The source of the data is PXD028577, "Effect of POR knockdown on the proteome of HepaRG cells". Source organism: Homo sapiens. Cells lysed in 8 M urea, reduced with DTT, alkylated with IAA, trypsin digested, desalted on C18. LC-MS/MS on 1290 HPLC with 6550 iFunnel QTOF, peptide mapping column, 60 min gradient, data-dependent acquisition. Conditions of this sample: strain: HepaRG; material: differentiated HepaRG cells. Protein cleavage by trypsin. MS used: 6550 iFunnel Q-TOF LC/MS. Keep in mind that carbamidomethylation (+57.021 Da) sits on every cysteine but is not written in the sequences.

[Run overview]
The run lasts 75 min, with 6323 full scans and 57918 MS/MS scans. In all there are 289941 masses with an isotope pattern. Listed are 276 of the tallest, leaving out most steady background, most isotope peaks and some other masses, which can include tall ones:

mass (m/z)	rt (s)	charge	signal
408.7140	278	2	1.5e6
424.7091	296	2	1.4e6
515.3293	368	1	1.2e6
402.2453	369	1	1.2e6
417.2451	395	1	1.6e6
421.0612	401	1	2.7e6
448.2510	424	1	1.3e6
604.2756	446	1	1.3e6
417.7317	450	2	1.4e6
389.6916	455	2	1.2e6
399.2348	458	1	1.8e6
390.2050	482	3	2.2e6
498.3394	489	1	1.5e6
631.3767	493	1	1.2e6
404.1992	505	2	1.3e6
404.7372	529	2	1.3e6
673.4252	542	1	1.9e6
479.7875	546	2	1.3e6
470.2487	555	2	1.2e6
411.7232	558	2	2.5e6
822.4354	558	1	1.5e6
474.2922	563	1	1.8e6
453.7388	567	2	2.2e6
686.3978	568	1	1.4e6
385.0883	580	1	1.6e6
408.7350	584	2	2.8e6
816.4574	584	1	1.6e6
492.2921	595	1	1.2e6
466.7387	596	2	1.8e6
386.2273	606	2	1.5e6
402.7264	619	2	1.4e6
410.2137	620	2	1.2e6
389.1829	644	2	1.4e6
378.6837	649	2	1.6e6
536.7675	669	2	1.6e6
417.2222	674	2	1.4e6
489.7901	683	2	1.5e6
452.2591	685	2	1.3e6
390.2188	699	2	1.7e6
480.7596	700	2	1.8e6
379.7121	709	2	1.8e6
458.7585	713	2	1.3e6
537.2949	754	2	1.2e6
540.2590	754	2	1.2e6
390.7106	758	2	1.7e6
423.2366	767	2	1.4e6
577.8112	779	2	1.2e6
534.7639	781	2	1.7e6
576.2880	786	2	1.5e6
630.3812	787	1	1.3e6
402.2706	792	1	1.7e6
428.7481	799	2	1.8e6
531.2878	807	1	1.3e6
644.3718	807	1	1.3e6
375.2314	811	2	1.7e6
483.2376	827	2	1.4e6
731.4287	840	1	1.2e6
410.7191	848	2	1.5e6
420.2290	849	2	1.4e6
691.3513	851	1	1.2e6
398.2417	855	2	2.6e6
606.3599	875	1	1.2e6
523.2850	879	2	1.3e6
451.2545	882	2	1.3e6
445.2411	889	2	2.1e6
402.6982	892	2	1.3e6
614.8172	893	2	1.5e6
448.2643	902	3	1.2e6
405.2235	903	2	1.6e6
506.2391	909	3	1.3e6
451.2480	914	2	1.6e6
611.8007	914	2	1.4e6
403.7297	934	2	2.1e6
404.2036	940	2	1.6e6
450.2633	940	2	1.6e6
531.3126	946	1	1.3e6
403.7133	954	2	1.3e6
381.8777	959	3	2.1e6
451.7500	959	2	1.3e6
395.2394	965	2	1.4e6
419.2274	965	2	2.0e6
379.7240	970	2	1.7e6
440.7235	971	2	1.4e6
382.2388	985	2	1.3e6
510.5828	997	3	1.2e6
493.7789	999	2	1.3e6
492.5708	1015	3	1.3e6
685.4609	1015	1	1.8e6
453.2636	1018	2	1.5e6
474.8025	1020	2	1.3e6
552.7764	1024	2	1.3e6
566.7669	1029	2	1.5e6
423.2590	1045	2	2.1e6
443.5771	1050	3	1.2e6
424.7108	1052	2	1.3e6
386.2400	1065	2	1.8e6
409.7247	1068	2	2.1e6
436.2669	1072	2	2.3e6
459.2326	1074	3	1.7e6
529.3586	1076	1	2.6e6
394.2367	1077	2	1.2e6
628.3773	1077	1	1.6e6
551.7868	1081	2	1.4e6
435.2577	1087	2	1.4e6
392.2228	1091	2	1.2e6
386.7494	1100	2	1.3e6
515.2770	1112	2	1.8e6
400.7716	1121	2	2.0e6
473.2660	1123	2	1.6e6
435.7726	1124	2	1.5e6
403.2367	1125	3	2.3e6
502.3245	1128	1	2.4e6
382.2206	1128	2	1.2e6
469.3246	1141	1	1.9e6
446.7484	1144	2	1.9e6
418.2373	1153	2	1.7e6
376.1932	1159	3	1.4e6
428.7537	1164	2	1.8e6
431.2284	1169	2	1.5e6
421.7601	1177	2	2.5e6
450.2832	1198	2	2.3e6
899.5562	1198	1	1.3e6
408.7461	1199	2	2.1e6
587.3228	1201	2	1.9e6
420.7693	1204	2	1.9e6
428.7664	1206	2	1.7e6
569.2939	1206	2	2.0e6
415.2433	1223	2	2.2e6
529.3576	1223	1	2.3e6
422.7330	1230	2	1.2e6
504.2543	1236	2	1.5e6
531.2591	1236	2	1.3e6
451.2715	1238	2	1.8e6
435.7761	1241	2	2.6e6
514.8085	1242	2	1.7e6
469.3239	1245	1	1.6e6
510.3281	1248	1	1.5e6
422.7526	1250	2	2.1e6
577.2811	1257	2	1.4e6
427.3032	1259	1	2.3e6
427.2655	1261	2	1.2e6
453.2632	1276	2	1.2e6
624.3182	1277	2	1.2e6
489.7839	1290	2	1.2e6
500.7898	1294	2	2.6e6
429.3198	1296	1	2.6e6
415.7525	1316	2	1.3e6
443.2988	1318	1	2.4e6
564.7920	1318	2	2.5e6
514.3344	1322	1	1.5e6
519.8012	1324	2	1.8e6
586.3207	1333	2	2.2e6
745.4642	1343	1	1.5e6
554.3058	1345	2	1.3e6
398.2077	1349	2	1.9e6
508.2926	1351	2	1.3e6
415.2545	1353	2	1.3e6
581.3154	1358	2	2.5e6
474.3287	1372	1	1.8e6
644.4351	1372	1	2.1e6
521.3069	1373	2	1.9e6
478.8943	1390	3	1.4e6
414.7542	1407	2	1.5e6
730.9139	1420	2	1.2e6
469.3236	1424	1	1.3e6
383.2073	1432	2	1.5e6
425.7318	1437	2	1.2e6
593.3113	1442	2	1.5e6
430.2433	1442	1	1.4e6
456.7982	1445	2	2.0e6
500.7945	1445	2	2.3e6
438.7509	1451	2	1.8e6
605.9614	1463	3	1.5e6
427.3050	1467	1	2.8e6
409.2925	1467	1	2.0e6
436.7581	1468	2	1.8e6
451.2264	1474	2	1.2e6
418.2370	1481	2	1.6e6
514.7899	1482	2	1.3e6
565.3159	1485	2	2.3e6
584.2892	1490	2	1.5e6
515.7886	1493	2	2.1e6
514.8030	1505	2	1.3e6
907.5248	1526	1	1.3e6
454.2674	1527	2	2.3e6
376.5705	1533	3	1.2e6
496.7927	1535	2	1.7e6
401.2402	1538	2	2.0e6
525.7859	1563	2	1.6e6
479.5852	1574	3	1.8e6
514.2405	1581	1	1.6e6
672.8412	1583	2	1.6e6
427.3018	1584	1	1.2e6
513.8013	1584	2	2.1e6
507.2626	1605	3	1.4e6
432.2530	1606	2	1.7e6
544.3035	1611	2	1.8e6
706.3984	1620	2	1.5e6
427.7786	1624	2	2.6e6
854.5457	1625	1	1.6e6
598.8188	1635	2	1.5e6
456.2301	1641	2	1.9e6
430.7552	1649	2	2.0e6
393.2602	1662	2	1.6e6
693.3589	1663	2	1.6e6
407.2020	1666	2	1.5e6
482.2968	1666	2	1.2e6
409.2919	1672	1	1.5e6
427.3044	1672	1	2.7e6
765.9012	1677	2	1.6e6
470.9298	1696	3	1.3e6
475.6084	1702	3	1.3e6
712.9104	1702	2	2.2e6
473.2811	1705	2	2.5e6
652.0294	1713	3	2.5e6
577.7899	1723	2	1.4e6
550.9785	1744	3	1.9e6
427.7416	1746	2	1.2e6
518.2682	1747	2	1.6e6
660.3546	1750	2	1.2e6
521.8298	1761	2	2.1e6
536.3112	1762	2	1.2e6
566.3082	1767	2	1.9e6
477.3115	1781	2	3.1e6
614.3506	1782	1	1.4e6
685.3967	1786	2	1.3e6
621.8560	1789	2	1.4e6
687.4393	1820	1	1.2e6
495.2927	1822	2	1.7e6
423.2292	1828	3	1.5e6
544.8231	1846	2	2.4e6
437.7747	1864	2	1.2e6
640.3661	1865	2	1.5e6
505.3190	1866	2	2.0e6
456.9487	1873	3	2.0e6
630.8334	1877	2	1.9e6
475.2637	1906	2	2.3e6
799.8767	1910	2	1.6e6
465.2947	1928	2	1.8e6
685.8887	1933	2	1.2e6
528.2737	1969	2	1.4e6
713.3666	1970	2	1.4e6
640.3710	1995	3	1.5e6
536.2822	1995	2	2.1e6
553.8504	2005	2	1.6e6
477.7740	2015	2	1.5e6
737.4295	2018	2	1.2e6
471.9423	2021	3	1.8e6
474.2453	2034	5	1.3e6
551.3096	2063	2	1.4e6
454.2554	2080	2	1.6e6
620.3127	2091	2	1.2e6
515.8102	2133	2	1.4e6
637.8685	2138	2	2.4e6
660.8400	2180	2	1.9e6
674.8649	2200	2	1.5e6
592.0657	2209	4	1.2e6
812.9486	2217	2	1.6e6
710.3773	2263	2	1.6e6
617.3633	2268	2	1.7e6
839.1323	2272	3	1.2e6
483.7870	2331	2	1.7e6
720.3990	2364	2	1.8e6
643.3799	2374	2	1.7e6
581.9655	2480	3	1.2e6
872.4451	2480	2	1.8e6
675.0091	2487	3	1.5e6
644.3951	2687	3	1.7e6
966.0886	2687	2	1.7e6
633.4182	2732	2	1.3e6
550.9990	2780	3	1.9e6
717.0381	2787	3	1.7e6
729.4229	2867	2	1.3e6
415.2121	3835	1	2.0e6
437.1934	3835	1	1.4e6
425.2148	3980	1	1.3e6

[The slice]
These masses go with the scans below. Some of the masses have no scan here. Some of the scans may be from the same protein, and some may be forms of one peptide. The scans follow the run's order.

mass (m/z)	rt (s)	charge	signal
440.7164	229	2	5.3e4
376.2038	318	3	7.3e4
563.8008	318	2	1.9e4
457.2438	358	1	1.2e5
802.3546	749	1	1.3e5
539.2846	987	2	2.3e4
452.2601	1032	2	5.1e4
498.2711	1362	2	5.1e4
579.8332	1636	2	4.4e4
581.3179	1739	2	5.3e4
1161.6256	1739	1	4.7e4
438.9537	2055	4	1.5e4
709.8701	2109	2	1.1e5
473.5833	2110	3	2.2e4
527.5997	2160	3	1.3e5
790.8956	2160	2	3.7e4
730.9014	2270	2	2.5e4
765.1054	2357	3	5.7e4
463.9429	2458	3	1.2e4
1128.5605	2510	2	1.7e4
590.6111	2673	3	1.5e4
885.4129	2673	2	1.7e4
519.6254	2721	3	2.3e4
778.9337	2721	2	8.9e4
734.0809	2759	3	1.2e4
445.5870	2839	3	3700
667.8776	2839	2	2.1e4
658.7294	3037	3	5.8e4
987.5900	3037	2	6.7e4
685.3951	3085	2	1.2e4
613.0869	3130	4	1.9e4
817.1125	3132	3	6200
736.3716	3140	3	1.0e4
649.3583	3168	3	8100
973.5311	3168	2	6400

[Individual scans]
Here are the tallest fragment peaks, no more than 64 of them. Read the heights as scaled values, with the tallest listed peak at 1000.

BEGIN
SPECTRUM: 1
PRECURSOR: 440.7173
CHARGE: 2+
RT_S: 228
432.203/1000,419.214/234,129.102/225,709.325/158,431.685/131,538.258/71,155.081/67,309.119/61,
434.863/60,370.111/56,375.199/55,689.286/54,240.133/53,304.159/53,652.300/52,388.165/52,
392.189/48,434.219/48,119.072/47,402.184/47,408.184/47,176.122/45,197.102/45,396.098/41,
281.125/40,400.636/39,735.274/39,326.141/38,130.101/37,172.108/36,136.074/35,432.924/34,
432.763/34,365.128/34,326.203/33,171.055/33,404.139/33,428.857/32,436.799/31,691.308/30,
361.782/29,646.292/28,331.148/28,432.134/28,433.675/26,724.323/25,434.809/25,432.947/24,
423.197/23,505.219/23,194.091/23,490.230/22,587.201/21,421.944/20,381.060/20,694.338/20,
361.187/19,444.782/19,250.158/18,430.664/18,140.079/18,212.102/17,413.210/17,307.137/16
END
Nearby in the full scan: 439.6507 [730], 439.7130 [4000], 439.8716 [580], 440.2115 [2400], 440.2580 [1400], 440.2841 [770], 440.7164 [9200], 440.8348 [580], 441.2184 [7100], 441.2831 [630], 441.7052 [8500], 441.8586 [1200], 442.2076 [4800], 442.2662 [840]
Candidate sequences: {"(carb)-KGNYAER": "65%", "K(carb)GNYAER": "25%"}
Positional isomers that this scan does not fully resolve.
Source protein: Histone H2A type 2-A (H2AC18, Q6FI13) (or a close relative)
Ions assigned under the best match: imm Y (136.074); b1 (172.108); b2-17 (212.102); y2 (304.159); b3-17 (326.141); y3 (375.199); precursor-17^2 (432.203); y4 (538.258); y5 (652.300); b6-17 (689.286); y6-18 (691.308); y6 (709.325)

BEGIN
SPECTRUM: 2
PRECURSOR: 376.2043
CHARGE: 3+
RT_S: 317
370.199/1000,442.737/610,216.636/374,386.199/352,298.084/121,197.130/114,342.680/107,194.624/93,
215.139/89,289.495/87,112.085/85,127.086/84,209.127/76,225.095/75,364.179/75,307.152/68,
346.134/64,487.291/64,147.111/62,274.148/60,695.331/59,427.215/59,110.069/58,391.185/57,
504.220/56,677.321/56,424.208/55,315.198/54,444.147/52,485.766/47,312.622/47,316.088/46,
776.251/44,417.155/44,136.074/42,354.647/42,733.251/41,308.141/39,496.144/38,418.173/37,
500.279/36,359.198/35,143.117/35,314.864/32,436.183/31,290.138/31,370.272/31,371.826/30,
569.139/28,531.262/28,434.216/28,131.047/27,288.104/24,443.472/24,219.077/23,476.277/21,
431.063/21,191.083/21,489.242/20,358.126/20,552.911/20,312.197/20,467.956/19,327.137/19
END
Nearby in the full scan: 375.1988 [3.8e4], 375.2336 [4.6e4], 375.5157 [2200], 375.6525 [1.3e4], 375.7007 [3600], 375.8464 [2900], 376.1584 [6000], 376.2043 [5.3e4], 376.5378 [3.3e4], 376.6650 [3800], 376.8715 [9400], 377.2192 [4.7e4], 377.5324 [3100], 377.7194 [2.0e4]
Candidate sequences: {"EIISHDTRR": "95%"}
Source protein: NADH-cytochrome b5 reductase 3 (CYB5R3, P00387)
Ions assigned: imm H (110.069); a2 (215.139); y3^2 (216.636); int. SH (225.095); y4^2 (274.148); y5^2 (342.680); precursor-18^3 (370.199); y6^2 (386.199); y7^2 (442.737); b6-18 (677.321); b6 (695.331)

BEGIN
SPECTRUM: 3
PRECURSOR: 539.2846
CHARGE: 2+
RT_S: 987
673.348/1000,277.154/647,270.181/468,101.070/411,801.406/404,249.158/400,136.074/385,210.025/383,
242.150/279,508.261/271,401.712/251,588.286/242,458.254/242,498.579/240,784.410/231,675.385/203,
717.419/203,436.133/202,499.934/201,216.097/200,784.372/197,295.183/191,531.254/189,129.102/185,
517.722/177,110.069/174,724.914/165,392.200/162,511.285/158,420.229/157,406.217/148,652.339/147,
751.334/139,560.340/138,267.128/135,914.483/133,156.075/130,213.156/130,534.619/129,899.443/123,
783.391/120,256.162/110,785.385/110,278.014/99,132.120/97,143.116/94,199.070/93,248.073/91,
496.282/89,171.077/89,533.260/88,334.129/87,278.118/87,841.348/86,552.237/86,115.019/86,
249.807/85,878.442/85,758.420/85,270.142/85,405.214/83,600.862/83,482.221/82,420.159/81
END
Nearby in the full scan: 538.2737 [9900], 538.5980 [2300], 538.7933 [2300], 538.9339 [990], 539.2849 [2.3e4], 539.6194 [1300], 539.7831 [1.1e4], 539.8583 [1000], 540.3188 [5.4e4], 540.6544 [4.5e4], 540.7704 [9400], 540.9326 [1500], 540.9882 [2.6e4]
Candidate sequences: {"YLQPDNLSK": "90%"}
Source protein: Microsomal triglyceride transfer protein large subunit (MTTP, P55157)
Ions assigned: imm Q (101.070); y1-18 (129.102); imm Y (136.074); a2 (249.158); b2 (277.154); y7-18^2 (392.200); b3 (405.214); y6 (673.348); y7-18 (783.391); y7 (801.406); y8 (914.483)

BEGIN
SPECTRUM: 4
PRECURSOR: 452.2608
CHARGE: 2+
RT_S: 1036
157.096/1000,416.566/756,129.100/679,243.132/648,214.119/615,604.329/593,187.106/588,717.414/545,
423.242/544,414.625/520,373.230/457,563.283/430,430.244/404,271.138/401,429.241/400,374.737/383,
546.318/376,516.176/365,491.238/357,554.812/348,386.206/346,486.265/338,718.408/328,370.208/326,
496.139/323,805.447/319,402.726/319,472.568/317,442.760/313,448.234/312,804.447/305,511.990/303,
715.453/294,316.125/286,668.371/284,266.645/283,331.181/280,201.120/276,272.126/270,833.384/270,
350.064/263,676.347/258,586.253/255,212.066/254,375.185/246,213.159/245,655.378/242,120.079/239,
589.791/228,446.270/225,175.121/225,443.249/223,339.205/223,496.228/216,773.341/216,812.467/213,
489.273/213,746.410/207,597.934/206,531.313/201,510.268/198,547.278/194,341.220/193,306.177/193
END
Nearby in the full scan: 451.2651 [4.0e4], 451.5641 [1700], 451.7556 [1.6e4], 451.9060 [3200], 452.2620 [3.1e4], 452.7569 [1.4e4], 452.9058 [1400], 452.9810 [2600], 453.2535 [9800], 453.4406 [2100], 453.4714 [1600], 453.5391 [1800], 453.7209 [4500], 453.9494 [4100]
Candidate sequences: {"VSLLSEQK": "90%"}
Source protein: 5-cytosine rRNA methyltransferase NSUN4 (NSUN4, Q96CB9)
Ions assigned: y1-18 (129.100); b2 (187.106); y3-18 (386.206); y7^2 (402.726); precursor-18^2 (443.249); y4 (491.238); y5 (604.329); y6 (717.414); y7 (804.447)
Likely co-fragmented peptide: GVNVSALSR (2+), giving b2 (157.096); b3 (271.138); b4 (370.208); y4 (446.270); y7 (746.410)

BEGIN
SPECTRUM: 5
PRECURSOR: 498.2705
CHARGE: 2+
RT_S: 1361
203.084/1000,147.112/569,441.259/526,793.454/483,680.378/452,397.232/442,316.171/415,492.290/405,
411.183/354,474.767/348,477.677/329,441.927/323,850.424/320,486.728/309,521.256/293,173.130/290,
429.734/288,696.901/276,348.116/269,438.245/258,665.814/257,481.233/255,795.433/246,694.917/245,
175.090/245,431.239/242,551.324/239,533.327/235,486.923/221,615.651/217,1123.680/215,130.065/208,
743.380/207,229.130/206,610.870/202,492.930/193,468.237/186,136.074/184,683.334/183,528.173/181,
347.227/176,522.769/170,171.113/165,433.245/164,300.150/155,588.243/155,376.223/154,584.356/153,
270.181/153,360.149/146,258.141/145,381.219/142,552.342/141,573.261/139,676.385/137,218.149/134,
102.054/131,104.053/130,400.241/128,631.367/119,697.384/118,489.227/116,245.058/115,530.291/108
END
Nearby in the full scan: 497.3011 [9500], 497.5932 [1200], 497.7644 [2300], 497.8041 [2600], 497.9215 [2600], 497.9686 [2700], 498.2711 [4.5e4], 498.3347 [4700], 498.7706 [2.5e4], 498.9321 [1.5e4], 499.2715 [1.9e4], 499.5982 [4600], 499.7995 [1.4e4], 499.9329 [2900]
Candidate sequences: {"MALELGPHK": "99%"}
Source protein: L-xylulose reductase (DCXR, Q7Z4W1)
Ions assigned: imm E (102.054); imm M (104.053); y1 (147.112); a2 (175.090); b2 (203.084); b3 (316.171); y3 (381.219); y7^2 (397.232); y4 (438.245); y5 (551.324); y6 (680.378); y7 (793.454)

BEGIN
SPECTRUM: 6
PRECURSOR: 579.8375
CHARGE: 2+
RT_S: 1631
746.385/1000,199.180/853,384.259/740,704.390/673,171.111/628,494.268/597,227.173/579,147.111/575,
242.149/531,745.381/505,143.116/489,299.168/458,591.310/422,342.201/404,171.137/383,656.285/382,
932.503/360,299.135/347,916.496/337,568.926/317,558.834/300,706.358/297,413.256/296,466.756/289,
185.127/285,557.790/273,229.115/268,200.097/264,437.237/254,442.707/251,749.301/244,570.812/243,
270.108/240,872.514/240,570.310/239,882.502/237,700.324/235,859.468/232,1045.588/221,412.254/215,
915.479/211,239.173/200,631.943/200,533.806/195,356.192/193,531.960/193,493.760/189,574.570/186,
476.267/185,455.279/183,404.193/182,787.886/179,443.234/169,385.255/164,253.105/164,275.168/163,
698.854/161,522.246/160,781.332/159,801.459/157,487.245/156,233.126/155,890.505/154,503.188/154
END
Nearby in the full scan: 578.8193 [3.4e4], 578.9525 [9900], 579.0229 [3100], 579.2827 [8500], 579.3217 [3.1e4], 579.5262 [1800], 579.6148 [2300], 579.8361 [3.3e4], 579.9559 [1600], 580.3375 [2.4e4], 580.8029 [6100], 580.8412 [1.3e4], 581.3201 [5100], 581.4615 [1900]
Candidate sequences: {"ILDLIESGK(carb)K": "70%", "ILDLIESGKK(carb)": "15%"}
Positional isomers that this scan does not fully resolve.
Source protein: Aldehyde dehydrogenase 1A1 (ALDH1A1, P00352)
Ions assigned under the best match: y1 (147.111); a2 (199.180); b2 (227.173); b3 (342.201); b4 (455.279); y8^2 (466.756); y5 (591.310); y6 (704.390); y8-17 (915.479); y8 (932.503); y9 (1045.588)

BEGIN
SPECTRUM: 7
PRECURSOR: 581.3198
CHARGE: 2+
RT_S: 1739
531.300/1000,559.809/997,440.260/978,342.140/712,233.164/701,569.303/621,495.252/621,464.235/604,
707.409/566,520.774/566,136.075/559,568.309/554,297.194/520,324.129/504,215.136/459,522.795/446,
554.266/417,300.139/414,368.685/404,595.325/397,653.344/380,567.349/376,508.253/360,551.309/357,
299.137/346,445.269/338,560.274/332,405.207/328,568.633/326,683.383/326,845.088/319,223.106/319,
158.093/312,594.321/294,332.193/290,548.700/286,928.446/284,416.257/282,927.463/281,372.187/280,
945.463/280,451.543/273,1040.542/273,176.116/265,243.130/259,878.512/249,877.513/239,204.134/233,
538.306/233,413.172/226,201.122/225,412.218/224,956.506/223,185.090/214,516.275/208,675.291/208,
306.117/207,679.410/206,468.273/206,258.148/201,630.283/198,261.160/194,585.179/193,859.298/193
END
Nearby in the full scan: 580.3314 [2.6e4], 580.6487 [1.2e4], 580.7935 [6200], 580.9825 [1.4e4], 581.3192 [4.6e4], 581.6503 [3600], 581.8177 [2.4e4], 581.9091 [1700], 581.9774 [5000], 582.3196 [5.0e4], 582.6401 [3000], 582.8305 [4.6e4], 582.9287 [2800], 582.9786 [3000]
Candidate sequences: {"(carb)-GPSGLLVYQGK": "90%"}
Source protein: NADH-cytochrome b5 reductase 3 (CYB5R3, P00387)
Ions assigned: imm Y (136.075); y2 (204.134); b4-18 (324.129); y3 (332.193); b4 (342.140); y4 (495.252); y10-17^2 (522.795); y10^2 (531.300); int. PSGLLV (567.349); b6 (568.309); y5 (594.321); y6 (707.409); y8 (877.513); y8 13C (878.512)

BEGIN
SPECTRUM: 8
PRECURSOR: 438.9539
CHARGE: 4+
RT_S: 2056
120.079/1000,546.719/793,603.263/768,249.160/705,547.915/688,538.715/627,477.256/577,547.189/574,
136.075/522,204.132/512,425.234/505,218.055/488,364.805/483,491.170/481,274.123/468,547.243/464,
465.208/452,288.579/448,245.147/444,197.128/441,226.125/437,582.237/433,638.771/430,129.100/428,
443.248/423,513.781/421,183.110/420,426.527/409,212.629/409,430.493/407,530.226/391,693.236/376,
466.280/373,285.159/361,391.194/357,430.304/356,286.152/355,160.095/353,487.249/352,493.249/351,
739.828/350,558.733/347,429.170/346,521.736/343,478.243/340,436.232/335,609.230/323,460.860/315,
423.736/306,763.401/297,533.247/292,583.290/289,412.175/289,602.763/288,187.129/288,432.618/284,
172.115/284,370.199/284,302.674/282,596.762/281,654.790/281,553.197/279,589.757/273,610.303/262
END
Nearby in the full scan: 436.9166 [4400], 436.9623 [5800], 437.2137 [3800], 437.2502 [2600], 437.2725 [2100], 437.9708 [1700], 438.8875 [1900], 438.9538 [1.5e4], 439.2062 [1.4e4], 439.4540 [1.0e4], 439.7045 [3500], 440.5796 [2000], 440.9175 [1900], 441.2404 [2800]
Candidate sequences: {"LYSNAYLNDLAGCIK, carrying a calcium ion in place of two protons (+37.947 Da) at an undetermined site": "30%"}
Source protein: Aldehyde dehydrogenase 1A1 (ALDH1A1, P00352), if the peptide is right
Ions assigned: imm Y (136.075); a2 (249.160); y4 (477.256); y10^2 (602.763)

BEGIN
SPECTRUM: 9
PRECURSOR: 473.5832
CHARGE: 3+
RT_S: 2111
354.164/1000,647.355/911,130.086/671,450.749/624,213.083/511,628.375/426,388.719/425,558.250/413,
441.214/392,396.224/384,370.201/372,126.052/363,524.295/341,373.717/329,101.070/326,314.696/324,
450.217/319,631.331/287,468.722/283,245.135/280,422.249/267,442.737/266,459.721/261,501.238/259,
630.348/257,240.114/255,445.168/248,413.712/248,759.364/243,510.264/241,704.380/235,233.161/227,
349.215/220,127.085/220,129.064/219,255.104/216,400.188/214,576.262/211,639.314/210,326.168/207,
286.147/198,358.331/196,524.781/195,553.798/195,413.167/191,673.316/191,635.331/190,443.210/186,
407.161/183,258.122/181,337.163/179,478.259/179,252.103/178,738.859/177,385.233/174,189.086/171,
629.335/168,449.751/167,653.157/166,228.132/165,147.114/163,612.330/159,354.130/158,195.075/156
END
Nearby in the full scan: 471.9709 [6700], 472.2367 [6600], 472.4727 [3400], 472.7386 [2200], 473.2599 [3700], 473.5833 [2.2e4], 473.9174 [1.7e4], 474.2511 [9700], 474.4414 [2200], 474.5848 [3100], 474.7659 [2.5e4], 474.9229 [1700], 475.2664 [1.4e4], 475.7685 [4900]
Candidate sequences: {"EEIFGPVQQIMK": "99%"}
Source protein: Aldehyde dehydrogenase 1A1 (ALDH1A1, P00352)
Ions assigned: imm Q (101.070); y1-17 (130.086); y1 (147.114); b3-18 (354.164); y6^2 (373.717); y7^2 (422.249); y8^2 (450.749); b4-18 (501.238); y9^2 (524.295); b5-18 (558.250); b5 (576.262); y5 (647.355); b6 (673.316)

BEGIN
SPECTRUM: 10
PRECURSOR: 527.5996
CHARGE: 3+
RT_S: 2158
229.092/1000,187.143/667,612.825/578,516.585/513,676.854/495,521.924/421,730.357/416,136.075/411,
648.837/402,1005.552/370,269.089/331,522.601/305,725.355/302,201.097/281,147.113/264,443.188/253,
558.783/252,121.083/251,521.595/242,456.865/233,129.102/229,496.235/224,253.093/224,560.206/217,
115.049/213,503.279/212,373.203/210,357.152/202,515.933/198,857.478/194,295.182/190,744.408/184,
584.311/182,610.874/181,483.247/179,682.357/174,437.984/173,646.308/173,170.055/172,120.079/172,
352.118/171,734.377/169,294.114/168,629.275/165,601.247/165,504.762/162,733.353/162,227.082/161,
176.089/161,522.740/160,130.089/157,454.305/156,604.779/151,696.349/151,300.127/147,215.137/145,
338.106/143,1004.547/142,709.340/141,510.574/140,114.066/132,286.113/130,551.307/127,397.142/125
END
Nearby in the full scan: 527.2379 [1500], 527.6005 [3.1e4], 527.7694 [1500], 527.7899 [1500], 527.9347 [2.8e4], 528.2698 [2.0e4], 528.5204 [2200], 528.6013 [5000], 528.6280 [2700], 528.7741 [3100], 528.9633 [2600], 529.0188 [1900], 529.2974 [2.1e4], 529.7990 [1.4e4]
Candidate sequences: {"NNGAGYFLEHLAFK": "99%"}
Source protein: Cytochrome b-c1 complex subunit 1, mitochondrial (UQCRC1, P31930)
Ions assigned: imm F (120.079); y1-18 (129.102); y1-17 (130.089); imm Y (136.075); y1 (147.113); a2 (201.097); b2 (229.092); b3-17 (269.089); b3 (286.113); int. NGAG (300.127); b4 (357.152); b5-17 (397.142); precursor-18^3 (521.595); precursor-17^3 (521.924); b6-17 (560.206); y9^2 (584.311); y10^2 (612.825); y12^2 (676.854); b13-17^2 (709.340); y13-17^2 (725.355); y6 (744.408); y7 (857.478); y8 (1004.547)

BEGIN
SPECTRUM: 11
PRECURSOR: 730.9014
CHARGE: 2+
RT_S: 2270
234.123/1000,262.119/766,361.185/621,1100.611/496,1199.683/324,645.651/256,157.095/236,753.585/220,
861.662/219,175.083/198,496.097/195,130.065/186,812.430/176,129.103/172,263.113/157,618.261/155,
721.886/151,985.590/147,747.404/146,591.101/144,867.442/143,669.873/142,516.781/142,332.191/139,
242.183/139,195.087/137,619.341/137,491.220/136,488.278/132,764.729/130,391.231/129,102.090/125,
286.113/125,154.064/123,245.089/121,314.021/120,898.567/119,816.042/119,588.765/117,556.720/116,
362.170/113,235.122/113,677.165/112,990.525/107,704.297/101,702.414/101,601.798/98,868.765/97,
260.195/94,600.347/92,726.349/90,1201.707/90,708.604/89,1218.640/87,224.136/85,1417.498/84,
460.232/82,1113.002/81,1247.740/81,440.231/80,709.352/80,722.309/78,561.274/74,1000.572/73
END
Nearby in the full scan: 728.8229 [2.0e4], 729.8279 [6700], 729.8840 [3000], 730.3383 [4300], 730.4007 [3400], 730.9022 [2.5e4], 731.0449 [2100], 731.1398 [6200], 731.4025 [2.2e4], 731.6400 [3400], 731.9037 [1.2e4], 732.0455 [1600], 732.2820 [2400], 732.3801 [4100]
Candidate sequences: {"NFVDSPIIVDITK": "90%"}
Source protein: Lysosomal acid glucosylceramidase (GBA1, P04062)
Ions assigned: y1-18 (129.103); a2 (234.123); b2-17 (245.089); b2 (262.119); b3 (361.185); int. FVD (362.170); y11^2 (600.347); precursor-18^2 (721.886); y8 (898.567); y9 (985.590); y10 (1100.611); y11 (1199.683)

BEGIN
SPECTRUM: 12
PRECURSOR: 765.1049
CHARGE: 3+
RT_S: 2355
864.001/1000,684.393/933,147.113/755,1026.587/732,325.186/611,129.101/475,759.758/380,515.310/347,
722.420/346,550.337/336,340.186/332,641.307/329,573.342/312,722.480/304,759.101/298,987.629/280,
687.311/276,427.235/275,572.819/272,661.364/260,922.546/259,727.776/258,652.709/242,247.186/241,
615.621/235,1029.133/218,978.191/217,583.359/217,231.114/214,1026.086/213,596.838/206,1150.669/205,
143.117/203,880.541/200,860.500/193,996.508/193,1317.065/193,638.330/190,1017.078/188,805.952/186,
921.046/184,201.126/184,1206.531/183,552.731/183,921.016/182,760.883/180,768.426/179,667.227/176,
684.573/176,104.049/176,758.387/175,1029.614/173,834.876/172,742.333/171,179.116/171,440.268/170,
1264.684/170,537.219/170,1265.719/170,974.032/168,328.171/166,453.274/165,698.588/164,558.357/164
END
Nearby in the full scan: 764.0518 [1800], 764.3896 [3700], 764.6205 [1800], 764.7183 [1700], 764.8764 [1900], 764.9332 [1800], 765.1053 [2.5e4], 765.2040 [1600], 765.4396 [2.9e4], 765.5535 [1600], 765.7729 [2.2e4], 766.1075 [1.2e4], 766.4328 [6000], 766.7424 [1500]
Candidate sequences: no peptide assigned

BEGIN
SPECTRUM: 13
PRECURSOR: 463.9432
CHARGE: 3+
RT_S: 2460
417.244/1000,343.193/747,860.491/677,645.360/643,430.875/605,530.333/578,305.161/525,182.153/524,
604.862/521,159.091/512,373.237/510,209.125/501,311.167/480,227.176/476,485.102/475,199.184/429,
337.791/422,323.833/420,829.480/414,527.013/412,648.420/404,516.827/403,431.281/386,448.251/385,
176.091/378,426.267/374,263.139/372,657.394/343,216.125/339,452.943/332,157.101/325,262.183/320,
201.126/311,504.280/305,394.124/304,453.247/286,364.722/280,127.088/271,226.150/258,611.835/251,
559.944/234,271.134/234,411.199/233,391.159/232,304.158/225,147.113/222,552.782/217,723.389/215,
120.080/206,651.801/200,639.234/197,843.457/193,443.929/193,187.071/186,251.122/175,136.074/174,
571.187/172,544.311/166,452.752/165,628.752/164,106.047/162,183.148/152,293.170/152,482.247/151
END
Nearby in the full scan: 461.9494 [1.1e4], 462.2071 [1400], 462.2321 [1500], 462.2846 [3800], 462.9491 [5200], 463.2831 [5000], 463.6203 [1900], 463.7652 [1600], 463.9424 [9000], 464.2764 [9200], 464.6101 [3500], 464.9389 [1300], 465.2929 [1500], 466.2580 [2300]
Candidate sequences: {"LLYK(carb)LADLIER": "60%", "(carb)-LLYKLADLIER": "30%"}
Positional isomers that this scan does not fully resolve.
Source protein: Aldehyde dehydrogenase 1A1 (ALDH1A1, P00352)
Ions assigned under the best match: imm Y (136.074); a2 (199.184); y3^2 (209.125); b2 (227.176); y2 (304.158); b6-17^2 (364.722); b6^2 (373.237); y3 (417.244); y4 (530.333); b4-17 (544.311); y5 (645.360); b5-17 (657.394); y7 (829.480); b7-17 (843.457); b7 (860.491)

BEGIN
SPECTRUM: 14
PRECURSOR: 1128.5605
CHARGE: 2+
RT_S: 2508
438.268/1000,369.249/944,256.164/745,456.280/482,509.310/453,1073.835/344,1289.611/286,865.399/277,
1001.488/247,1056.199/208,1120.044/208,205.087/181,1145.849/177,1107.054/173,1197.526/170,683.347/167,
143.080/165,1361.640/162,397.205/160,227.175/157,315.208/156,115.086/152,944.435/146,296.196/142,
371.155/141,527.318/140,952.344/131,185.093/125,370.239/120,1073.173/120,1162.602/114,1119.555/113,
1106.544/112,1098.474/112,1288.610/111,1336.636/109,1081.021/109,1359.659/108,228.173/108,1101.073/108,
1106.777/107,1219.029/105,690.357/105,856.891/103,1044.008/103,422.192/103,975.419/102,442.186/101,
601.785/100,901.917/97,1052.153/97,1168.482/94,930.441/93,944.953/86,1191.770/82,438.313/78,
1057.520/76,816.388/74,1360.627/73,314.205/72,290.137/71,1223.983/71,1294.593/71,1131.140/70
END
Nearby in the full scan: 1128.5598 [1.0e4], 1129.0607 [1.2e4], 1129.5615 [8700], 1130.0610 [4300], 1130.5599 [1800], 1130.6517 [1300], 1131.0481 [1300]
Candidate sequences: {"AALYVGDLDPDVTEDMLYKK": "60%"}
Source protein: Polyadenylate-binding protein 5 (PABPC5, Q96DU9), if the peptide is right
Ions assigned: a2 (115.086); b2 (143.080); a3 (228.173); b3 (256.164); y3 (438.268); b7 (690.357); y18^2 (1057.520); precursor-18^2 (1119.555); precursor-17^2 (1120.044)

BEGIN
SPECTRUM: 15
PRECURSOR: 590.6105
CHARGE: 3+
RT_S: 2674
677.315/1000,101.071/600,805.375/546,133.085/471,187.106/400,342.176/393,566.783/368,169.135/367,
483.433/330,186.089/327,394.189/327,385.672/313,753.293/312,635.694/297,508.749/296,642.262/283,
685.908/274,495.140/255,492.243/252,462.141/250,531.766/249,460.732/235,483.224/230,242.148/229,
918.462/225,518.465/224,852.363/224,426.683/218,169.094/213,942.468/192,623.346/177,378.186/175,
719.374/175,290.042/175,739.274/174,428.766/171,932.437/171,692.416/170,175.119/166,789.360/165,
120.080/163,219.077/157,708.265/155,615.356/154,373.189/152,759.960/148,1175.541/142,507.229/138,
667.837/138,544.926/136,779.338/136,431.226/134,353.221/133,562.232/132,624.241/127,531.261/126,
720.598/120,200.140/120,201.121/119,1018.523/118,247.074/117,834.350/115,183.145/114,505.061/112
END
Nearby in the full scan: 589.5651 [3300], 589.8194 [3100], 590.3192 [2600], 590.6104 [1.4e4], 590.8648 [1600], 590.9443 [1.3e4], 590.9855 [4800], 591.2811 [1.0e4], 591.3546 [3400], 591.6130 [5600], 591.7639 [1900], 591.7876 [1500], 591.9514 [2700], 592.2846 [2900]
Candidate sequences: {"IDDMMFVLQGQWMR": "90%"}
Source protein: Cytochrome b-c1 complex subunit 1, mitochondrial (UQCRC1, P31930)
Ions assigned: imm Q (101.071); imm F (120.080); y1 (175.119); a2 (201.121); int. MFV (378.186); y3 (492.243); y5 (677.315); b6 (753.293); y6 (805.375); b7-18 (834.350); b7 (852.363); y7 (918.462)

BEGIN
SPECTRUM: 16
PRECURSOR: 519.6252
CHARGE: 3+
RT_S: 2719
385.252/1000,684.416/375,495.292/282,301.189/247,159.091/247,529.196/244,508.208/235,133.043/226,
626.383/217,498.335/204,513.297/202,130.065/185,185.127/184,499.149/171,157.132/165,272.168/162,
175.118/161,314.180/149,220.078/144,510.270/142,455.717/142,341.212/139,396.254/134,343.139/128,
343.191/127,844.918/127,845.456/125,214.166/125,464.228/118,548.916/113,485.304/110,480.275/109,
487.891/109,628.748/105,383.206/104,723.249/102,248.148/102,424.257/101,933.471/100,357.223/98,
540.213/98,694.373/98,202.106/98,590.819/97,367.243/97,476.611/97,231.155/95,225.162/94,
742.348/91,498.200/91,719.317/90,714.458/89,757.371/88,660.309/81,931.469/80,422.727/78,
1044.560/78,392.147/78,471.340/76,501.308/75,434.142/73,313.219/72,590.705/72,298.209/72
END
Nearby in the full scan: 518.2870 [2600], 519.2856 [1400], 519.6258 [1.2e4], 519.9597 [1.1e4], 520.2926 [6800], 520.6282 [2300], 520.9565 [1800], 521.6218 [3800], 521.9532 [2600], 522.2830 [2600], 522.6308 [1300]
Candidate sequences: {"LAGVTALSCWLPLR": "99%"}
Source protein: Acyl-protein thioesterase 1 (LYPLA1, O75608)
Ions assigned: imm C(cam) (133.043); a2 (157.132); imm W (159.091); y1 (175.118); b2 (185.127); a4 (313.219); b4 (341.212); y3-18 (367.243); y3 (385.252); y6^2 (422.727); b5-18 (424.257); a6 (485.304); b6-18 (495.292); y4 (498.335); b6 (513.297); b7 (626.383); y5 (684.416); y7 (931.469); y8 (1044.560)

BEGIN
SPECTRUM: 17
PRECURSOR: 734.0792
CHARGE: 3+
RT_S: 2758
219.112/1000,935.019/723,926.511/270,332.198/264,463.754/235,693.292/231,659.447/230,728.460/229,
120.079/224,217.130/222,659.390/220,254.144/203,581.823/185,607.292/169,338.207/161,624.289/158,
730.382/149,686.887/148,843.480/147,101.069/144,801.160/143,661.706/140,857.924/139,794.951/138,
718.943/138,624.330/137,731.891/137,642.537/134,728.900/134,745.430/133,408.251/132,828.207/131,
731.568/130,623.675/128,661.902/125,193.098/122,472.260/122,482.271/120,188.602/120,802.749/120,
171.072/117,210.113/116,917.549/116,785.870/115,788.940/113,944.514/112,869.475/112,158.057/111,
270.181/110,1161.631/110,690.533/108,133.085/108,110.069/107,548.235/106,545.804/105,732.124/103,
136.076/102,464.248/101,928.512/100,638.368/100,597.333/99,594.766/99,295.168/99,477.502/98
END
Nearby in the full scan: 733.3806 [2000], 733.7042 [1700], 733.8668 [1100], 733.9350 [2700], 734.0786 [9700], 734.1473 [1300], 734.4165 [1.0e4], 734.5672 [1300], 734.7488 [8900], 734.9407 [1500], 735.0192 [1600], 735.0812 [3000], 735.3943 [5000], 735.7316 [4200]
Candidate sequences: {"FALPSPQHILGLPVGQHIYL": "90%"}
Source protein: NADH-cytochrome b5 reductase 3 (CYB5R3, P00387)
Ions assigned: imm Q (101.069); imm H (110.069); imm F (120.079); imm Y (136.076); b2 (219.112); y2 (295.168); b3 (332.198); y3 (408.251); y8^2 (463.754); y12^2 (661.902); y6 (730.382); y8 (926.511); y17^2 (935.019); b11 (1161.631)

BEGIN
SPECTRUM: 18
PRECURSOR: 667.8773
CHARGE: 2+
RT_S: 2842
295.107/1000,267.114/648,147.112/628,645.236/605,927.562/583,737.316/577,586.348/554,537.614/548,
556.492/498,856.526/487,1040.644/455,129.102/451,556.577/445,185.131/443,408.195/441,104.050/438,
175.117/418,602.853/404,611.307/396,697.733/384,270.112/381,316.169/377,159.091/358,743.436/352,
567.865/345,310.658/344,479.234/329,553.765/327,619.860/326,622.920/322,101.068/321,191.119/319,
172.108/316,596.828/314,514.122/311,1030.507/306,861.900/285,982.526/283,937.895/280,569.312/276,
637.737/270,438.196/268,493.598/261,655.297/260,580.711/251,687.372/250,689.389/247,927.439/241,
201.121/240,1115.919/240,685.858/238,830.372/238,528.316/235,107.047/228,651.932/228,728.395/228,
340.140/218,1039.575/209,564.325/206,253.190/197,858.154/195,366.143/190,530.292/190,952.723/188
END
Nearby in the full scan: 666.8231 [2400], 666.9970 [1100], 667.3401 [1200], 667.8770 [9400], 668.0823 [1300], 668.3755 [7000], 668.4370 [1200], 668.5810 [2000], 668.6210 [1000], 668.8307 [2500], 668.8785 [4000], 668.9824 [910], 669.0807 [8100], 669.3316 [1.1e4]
Candidate sequences: {"YMLAIVQDILR": "99%"}
Source protein: Microsomal triglyceride transfer protein large subunit (MTTP, P55157)
Ions assigned: y1 (175.117); a2 (267.114); b2 (295.107); int. MLA (316.169); b3 (408.195); b4 (479.234); y10^2 (586.348); y6 (743.436); y7 (856.526); y8 (927.562); y9 (1040.644)

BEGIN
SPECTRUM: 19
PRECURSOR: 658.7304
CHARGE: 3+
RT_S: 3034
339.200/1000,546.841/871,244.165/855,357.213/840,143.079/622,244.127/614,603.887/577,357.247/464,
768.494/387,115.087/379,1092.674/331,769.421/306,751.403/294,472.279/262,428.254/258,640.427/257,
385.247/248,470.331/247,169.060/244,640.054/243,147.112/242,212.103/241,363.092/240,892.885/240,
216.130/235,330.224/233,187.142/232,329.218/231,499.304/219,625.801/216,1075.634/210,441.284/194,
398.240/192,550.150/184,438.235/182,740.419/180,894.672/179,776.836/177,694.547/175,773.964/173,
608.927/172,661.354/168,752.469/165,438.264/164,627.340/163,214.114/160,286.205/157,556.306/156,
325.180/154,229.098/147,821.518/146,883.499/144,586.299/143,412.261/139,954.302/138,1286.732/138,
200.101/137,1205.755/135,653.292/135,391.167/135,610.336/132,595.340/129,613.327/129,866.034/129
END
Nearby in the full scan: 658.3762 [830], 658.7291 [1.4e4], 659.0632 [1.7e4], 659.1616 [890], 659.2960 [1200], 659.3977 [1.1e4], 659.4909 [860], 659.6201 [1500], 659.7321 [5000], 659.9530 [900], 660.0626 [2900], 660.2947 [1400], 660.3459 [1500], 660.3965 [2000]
Candidate sequences: {"(carb)-VTIAQGGVLPNIQAVLLPK": "85%"}
Source protein: Histone H2A type 2-A (H2AC18, Q6FI13) (or a close relative)
Ions assigned: a1 (115.087); b1 (143.079); y1 (147.112); int. AQ (200.101); int. PN (212.103); a2 (216.130); b2 (244.127); y2 (244.165); a3 (329.218); b3-18 (339.200); b3 (357.213); y3 (357.247); b4 (428.254); y4 (470.331); y10^2 (546.841); b5 (556.306); b6 (613.327); y6 (640.427); b8-18 (751.403); y7 (768.494); b8 (769.421); y15^2 (773.964); y17^2 (866.034); y10-17 (1075.634); y10 (1092.674); y11 (1205.755)

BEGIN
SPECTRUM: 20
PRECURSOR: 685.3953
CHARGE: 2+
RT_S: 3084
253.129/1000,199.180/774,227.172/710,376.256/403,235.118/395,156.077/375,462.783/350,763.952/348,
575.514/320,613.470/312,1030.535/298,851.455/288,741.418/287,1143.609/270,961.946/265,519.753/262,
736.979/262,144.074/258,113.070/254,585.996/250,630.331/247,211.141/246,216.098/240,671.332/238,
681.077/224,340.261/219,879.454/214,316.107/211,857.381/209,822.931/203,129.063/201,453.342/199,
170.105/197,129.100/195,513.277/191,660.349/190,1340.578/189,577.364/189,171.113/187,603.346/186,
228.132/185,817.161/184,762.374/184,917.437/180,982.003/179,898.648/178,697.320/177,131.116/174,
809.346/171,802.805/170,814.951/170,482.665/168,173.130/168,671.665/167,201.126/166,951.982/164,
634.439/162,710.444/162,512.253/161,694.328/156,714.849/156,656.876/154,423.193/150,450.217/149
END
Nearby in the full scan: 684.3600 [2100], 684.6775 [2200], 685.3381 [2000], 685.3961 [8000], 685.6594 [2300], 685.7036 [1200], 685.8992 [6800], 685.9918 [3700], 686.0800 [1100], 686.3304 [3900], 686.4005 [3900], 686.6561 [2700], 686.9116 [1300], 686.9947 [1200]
Candidate sequences: {"ILLLEQFFLPH": "99%"}
Source protein: Peroxisomal sarcosine oxidase (PIPOX, Q9P0Z9)
Ions assigned: y1 (156.077); a2 (199.180); b2 (227.172); y2-18 (235.118); y2 (253.129); b3 (340.261); y7-18^2 (450.217); b4 (453.342); y4 (513.277); y5 (660.349); b6 (710.444); y7 (917.437); y8 (1030.535); y9 (1143.609)

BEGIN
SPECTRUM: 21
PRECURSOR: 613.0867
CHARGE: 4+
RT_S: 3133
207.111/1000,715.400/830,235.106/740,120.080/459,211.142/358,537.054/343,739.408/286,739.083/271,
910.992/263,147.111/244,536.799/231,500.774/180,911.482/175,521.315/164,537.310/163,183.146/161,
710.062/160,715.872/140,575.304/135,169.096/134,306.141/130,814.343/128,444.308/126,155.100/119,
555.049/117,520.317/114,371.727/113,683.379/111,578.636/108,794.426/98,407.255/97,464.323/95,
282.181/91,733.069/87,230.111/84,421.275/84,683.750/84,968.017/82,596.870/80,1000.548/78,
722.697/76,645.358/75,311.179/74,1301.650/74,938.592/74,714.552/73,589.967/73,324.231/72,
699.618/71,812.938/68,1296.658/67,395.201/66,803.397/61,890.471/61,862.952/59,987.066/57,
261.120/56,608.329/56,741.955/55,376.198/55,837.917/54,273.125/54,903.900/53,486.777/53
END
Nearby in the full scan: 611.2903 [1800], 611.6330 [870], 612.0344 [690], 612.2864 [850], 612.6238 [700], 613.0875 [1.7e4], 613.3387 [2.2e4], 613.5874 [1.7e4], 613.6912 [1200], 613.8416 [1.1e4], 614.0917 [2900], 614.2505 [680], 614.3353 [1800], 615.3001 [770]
Candidate sequences: {"SFAPILPHLAEEVFQHIPYIK": "90%"}
Source protein: Isoleucine--tRNA ligase, mitochondrial (IARS2, Q9NSE4)
Ions assigned: imm F (120.080); y1 (147.111); int. AP (169.096); a2 (207.111); int. PI (211.142); b2 (235.106); int. PY (261.120); int. API (282.181); b3 (306.141); y4 (520.317); y18^4 (536.799); y18^4 13C (537.054); y18^4 13C2 (537.310); y14^3 (575.304); y16^3 (645.358); y18^3 (715.400); y19^3 (739.083); y15^2 (910.992)

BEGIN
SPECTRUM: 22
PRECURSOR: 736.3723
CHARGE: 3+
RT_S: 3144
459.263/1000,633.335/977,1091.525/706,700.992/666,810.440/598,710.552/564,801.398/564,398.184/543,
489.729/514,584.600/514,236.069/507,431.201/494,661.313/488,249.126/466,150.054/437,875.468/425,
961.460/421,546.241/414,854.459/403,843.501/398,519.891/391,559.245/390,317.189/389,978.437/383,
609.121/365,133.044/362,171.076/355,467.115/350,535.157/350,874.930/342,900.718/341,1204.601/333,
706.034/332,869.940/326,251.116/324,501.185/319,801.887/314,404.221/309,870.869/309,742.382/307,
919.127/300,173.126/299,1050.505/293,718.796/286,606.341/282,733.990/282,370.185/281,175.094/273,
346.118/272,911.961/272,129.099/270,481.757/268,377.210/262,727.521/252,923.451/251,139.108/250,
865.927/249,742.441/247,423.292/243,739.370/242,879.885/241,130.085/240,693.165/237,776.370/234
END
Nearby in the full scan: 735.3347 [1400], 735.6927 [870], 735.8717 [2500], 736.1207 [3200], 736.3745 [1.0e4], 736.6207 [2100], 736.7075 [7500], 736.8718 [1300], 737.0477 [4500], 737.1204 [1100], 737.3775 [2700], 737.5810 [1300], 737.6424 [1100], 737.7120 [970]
Candidate sequences: {"HEPIGVCGQIIPWNFPLVM": "90%"}
Source protein: Aldehyde dehydrogenase 1A1 (ALDH1A1, P00352)
Ions assigned: imm C(cam) (133.044); y2 (249.126); int. CGQ (346.118); int. PWN (398.184); y4 (459.263); b9^2 (489.729); y5 (606.341); b6 (633.335); b14^2 (801.398); b15-18^2 (865.927); b15^2 (874.930); b16^2 (923.451); b9 (978.437); b10 (1091.525); b11 (1204.601)

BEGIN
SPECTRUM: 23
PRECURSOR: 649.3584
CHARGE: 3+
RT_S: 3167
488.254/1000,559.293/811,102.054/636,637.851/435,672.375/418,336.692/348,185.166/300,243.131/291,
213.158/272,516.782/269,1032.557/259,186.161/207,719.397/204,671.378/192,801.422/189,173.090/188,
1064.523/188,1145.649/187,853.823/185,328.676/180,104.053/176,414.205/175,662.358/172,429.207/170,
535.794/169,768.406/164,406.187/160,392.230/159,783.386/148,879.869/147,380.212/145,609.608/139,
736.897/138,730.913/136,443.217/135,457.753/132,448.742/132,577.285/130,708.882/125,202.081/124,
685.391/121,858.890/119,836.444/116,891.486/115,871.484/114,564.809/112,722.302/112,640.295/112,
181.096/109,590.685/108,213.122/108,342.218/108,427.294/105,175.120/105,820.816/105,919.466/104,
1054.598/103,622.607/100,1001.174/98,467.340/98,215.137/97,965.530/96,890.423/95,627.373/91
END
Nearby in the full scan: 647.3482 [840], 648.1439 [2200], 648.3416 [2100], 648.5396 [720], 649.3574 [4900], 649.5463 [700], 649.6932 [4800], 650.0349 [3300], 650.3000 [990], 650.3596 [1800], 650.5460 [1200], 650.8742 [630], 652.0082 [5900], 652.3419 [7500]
Candidate sequences: {"VLEYLTAEILELAGNAAR": "99%"}
Source protein: Histone H2A type 2-A (H2AC18, Q6FI13) (or a close relative)
Ions assigned: imm E (102.054); y1 (175.120); a2 (185.166); b2 (213.158); y7^2 (336.692); y4-17 (414.205); y9^2 (457.753); y5 (488.254); y6 (559.293); y7 (672.375); b6 (719.397); y8 (801.422); b8 (919.466); b9 (1032.557); b10 (1145.649)

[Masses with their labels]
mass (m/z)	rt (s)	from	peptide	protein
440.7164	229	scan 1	(carb)-KGNYAER (site uncertain)	H2AC18 (or a close relative)
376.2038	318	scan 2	EIISHDTRR	CYB5R3
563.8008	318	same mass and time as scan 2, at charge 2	EIISHDTRR	CYB5R3
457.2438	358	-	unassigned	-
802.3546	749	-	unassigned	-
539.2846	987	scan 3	YLQPDNLSK	MTTP
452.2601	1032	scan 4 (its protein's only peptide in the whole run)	VSLLSEQK	NSUN4 (rests on one peptide)
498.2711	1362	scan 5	MALELGPHK	DCXR
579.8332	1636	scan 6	ILDLIESGK(carb)K (site uncertain)	ALDH1A1
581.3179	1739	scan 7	(carb)-GPSGLLVYQGK	CYB5R3
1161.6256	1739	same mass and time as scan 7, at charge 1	(carb)-GPSGLLVYQGK	CYB5R3
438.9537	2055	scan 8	LYSNAYLNDLAGCIK with a calcium ion in place of two protons (+37.947 Da) (unlocalised) (only a guess)	ALDH1A1, if the peptide is right
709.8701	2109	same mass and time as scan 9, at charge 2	EEIFGPVQQIMK	ALDH1A1
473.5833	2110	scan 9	EEIFGPVQQIMK	ALDH1A1
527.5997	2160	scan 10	NNGAGYFLEHLAFK	UQCRC1
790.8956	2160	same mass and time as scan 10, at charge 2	NNGAGYFLEHLAFK	UQCRC1
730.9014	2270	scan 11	NFVDSPIIVDITK	GBA1
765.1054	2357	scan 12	unassigned	-
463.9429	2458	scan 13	LLYK(carb)LADLIER (site uncertain)	ALDH1A1
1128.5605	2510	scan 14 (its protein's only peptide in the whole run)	AALYVGDLDPDVTEDMLYKK (uncertain)	PABPC5, if the peptide is right (rests on one peptide)
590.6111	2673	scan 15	IDDMMFVLQGQWMR	UQCRC1
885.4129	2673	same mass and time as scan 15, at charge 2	IDDMMFVLQGQWMR	UQCRC1
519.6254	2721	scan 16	LAGVTALSCWLPLR	LYPLA1
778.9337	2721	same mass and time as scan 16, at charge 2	LAGVTALSCWLPLR	LYPLA1
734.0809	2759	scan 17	FALPSPQHILGLPVGQHIYL	CYB5R3
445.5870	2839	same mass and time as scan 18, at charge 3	YMLAIVQDILR	MTTP
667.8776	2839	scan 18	YMLAIVQDILR	MTTP
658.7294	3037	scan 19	(carb)-VTIAQGGVLPNIQAVLLPK	H2AC18 (or a close relative)
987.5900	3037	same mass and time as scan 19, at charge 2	(carb)-VTIAQGGVLPNIQAVLLPK	H2AC18 (or a close relative)
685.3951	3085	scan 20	ILLLEQFFLPH	PIPOX
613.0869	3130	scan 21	SFAPILPHLAEEVFQHIPYIK	IARS2
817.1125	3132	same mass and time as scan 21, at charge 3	SFAPILPHLAEEVFQHIPYIK	IARS2
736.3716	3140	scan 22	HEPIGVCGQIIPWNFPLVM	ALDH1A1
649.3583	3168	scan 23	VLEYLTAEILELAGNAAR	H2AC18 (or a close relative)
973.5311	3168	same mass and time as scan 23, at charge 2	VLEYLTAEILELAGNAAR	H2AC18 (or a close relative)

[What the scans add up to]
- Scans 1, 19 and 23: 3 peptides of Histone H2A type 2-A (H2AC18, Q6FI13). These scans cover residues 37-43, 55-72 and 101-119 of its 130 residues. Each could also come from a close relative.
- Scans 2, 7 and 17: 3 peptides of NADH-cytochrome b5 reductase 3 (CYB5R3, P00387). These scans cover residues 51-59, 62-81 and 144-154 of its 301 residues.
- Scans 3 and 18: 2 peptides of Microsomal triglyceride transfer protein large subunit (MTTP, P55157). These scans cover residues 314-322 and 574-584 of its 894 residues.
- Scans 6, 9, 13 and 22: 4 peptides of Aldehyde dehydrogenase 1A1 (ALDH1A1, P00352). These scans cover residues 88-98, 157-175, 354-363 and 399-410 of its 501 residues. Scan 8 may belong here too.
- Scans 10 and 15: 2 peptides of Cytochrome b-c1 complex subunit 1, mitochondrial (UQCRC1, P31930). These scans cover residues 86-99 and 365-378 of its 480 residues.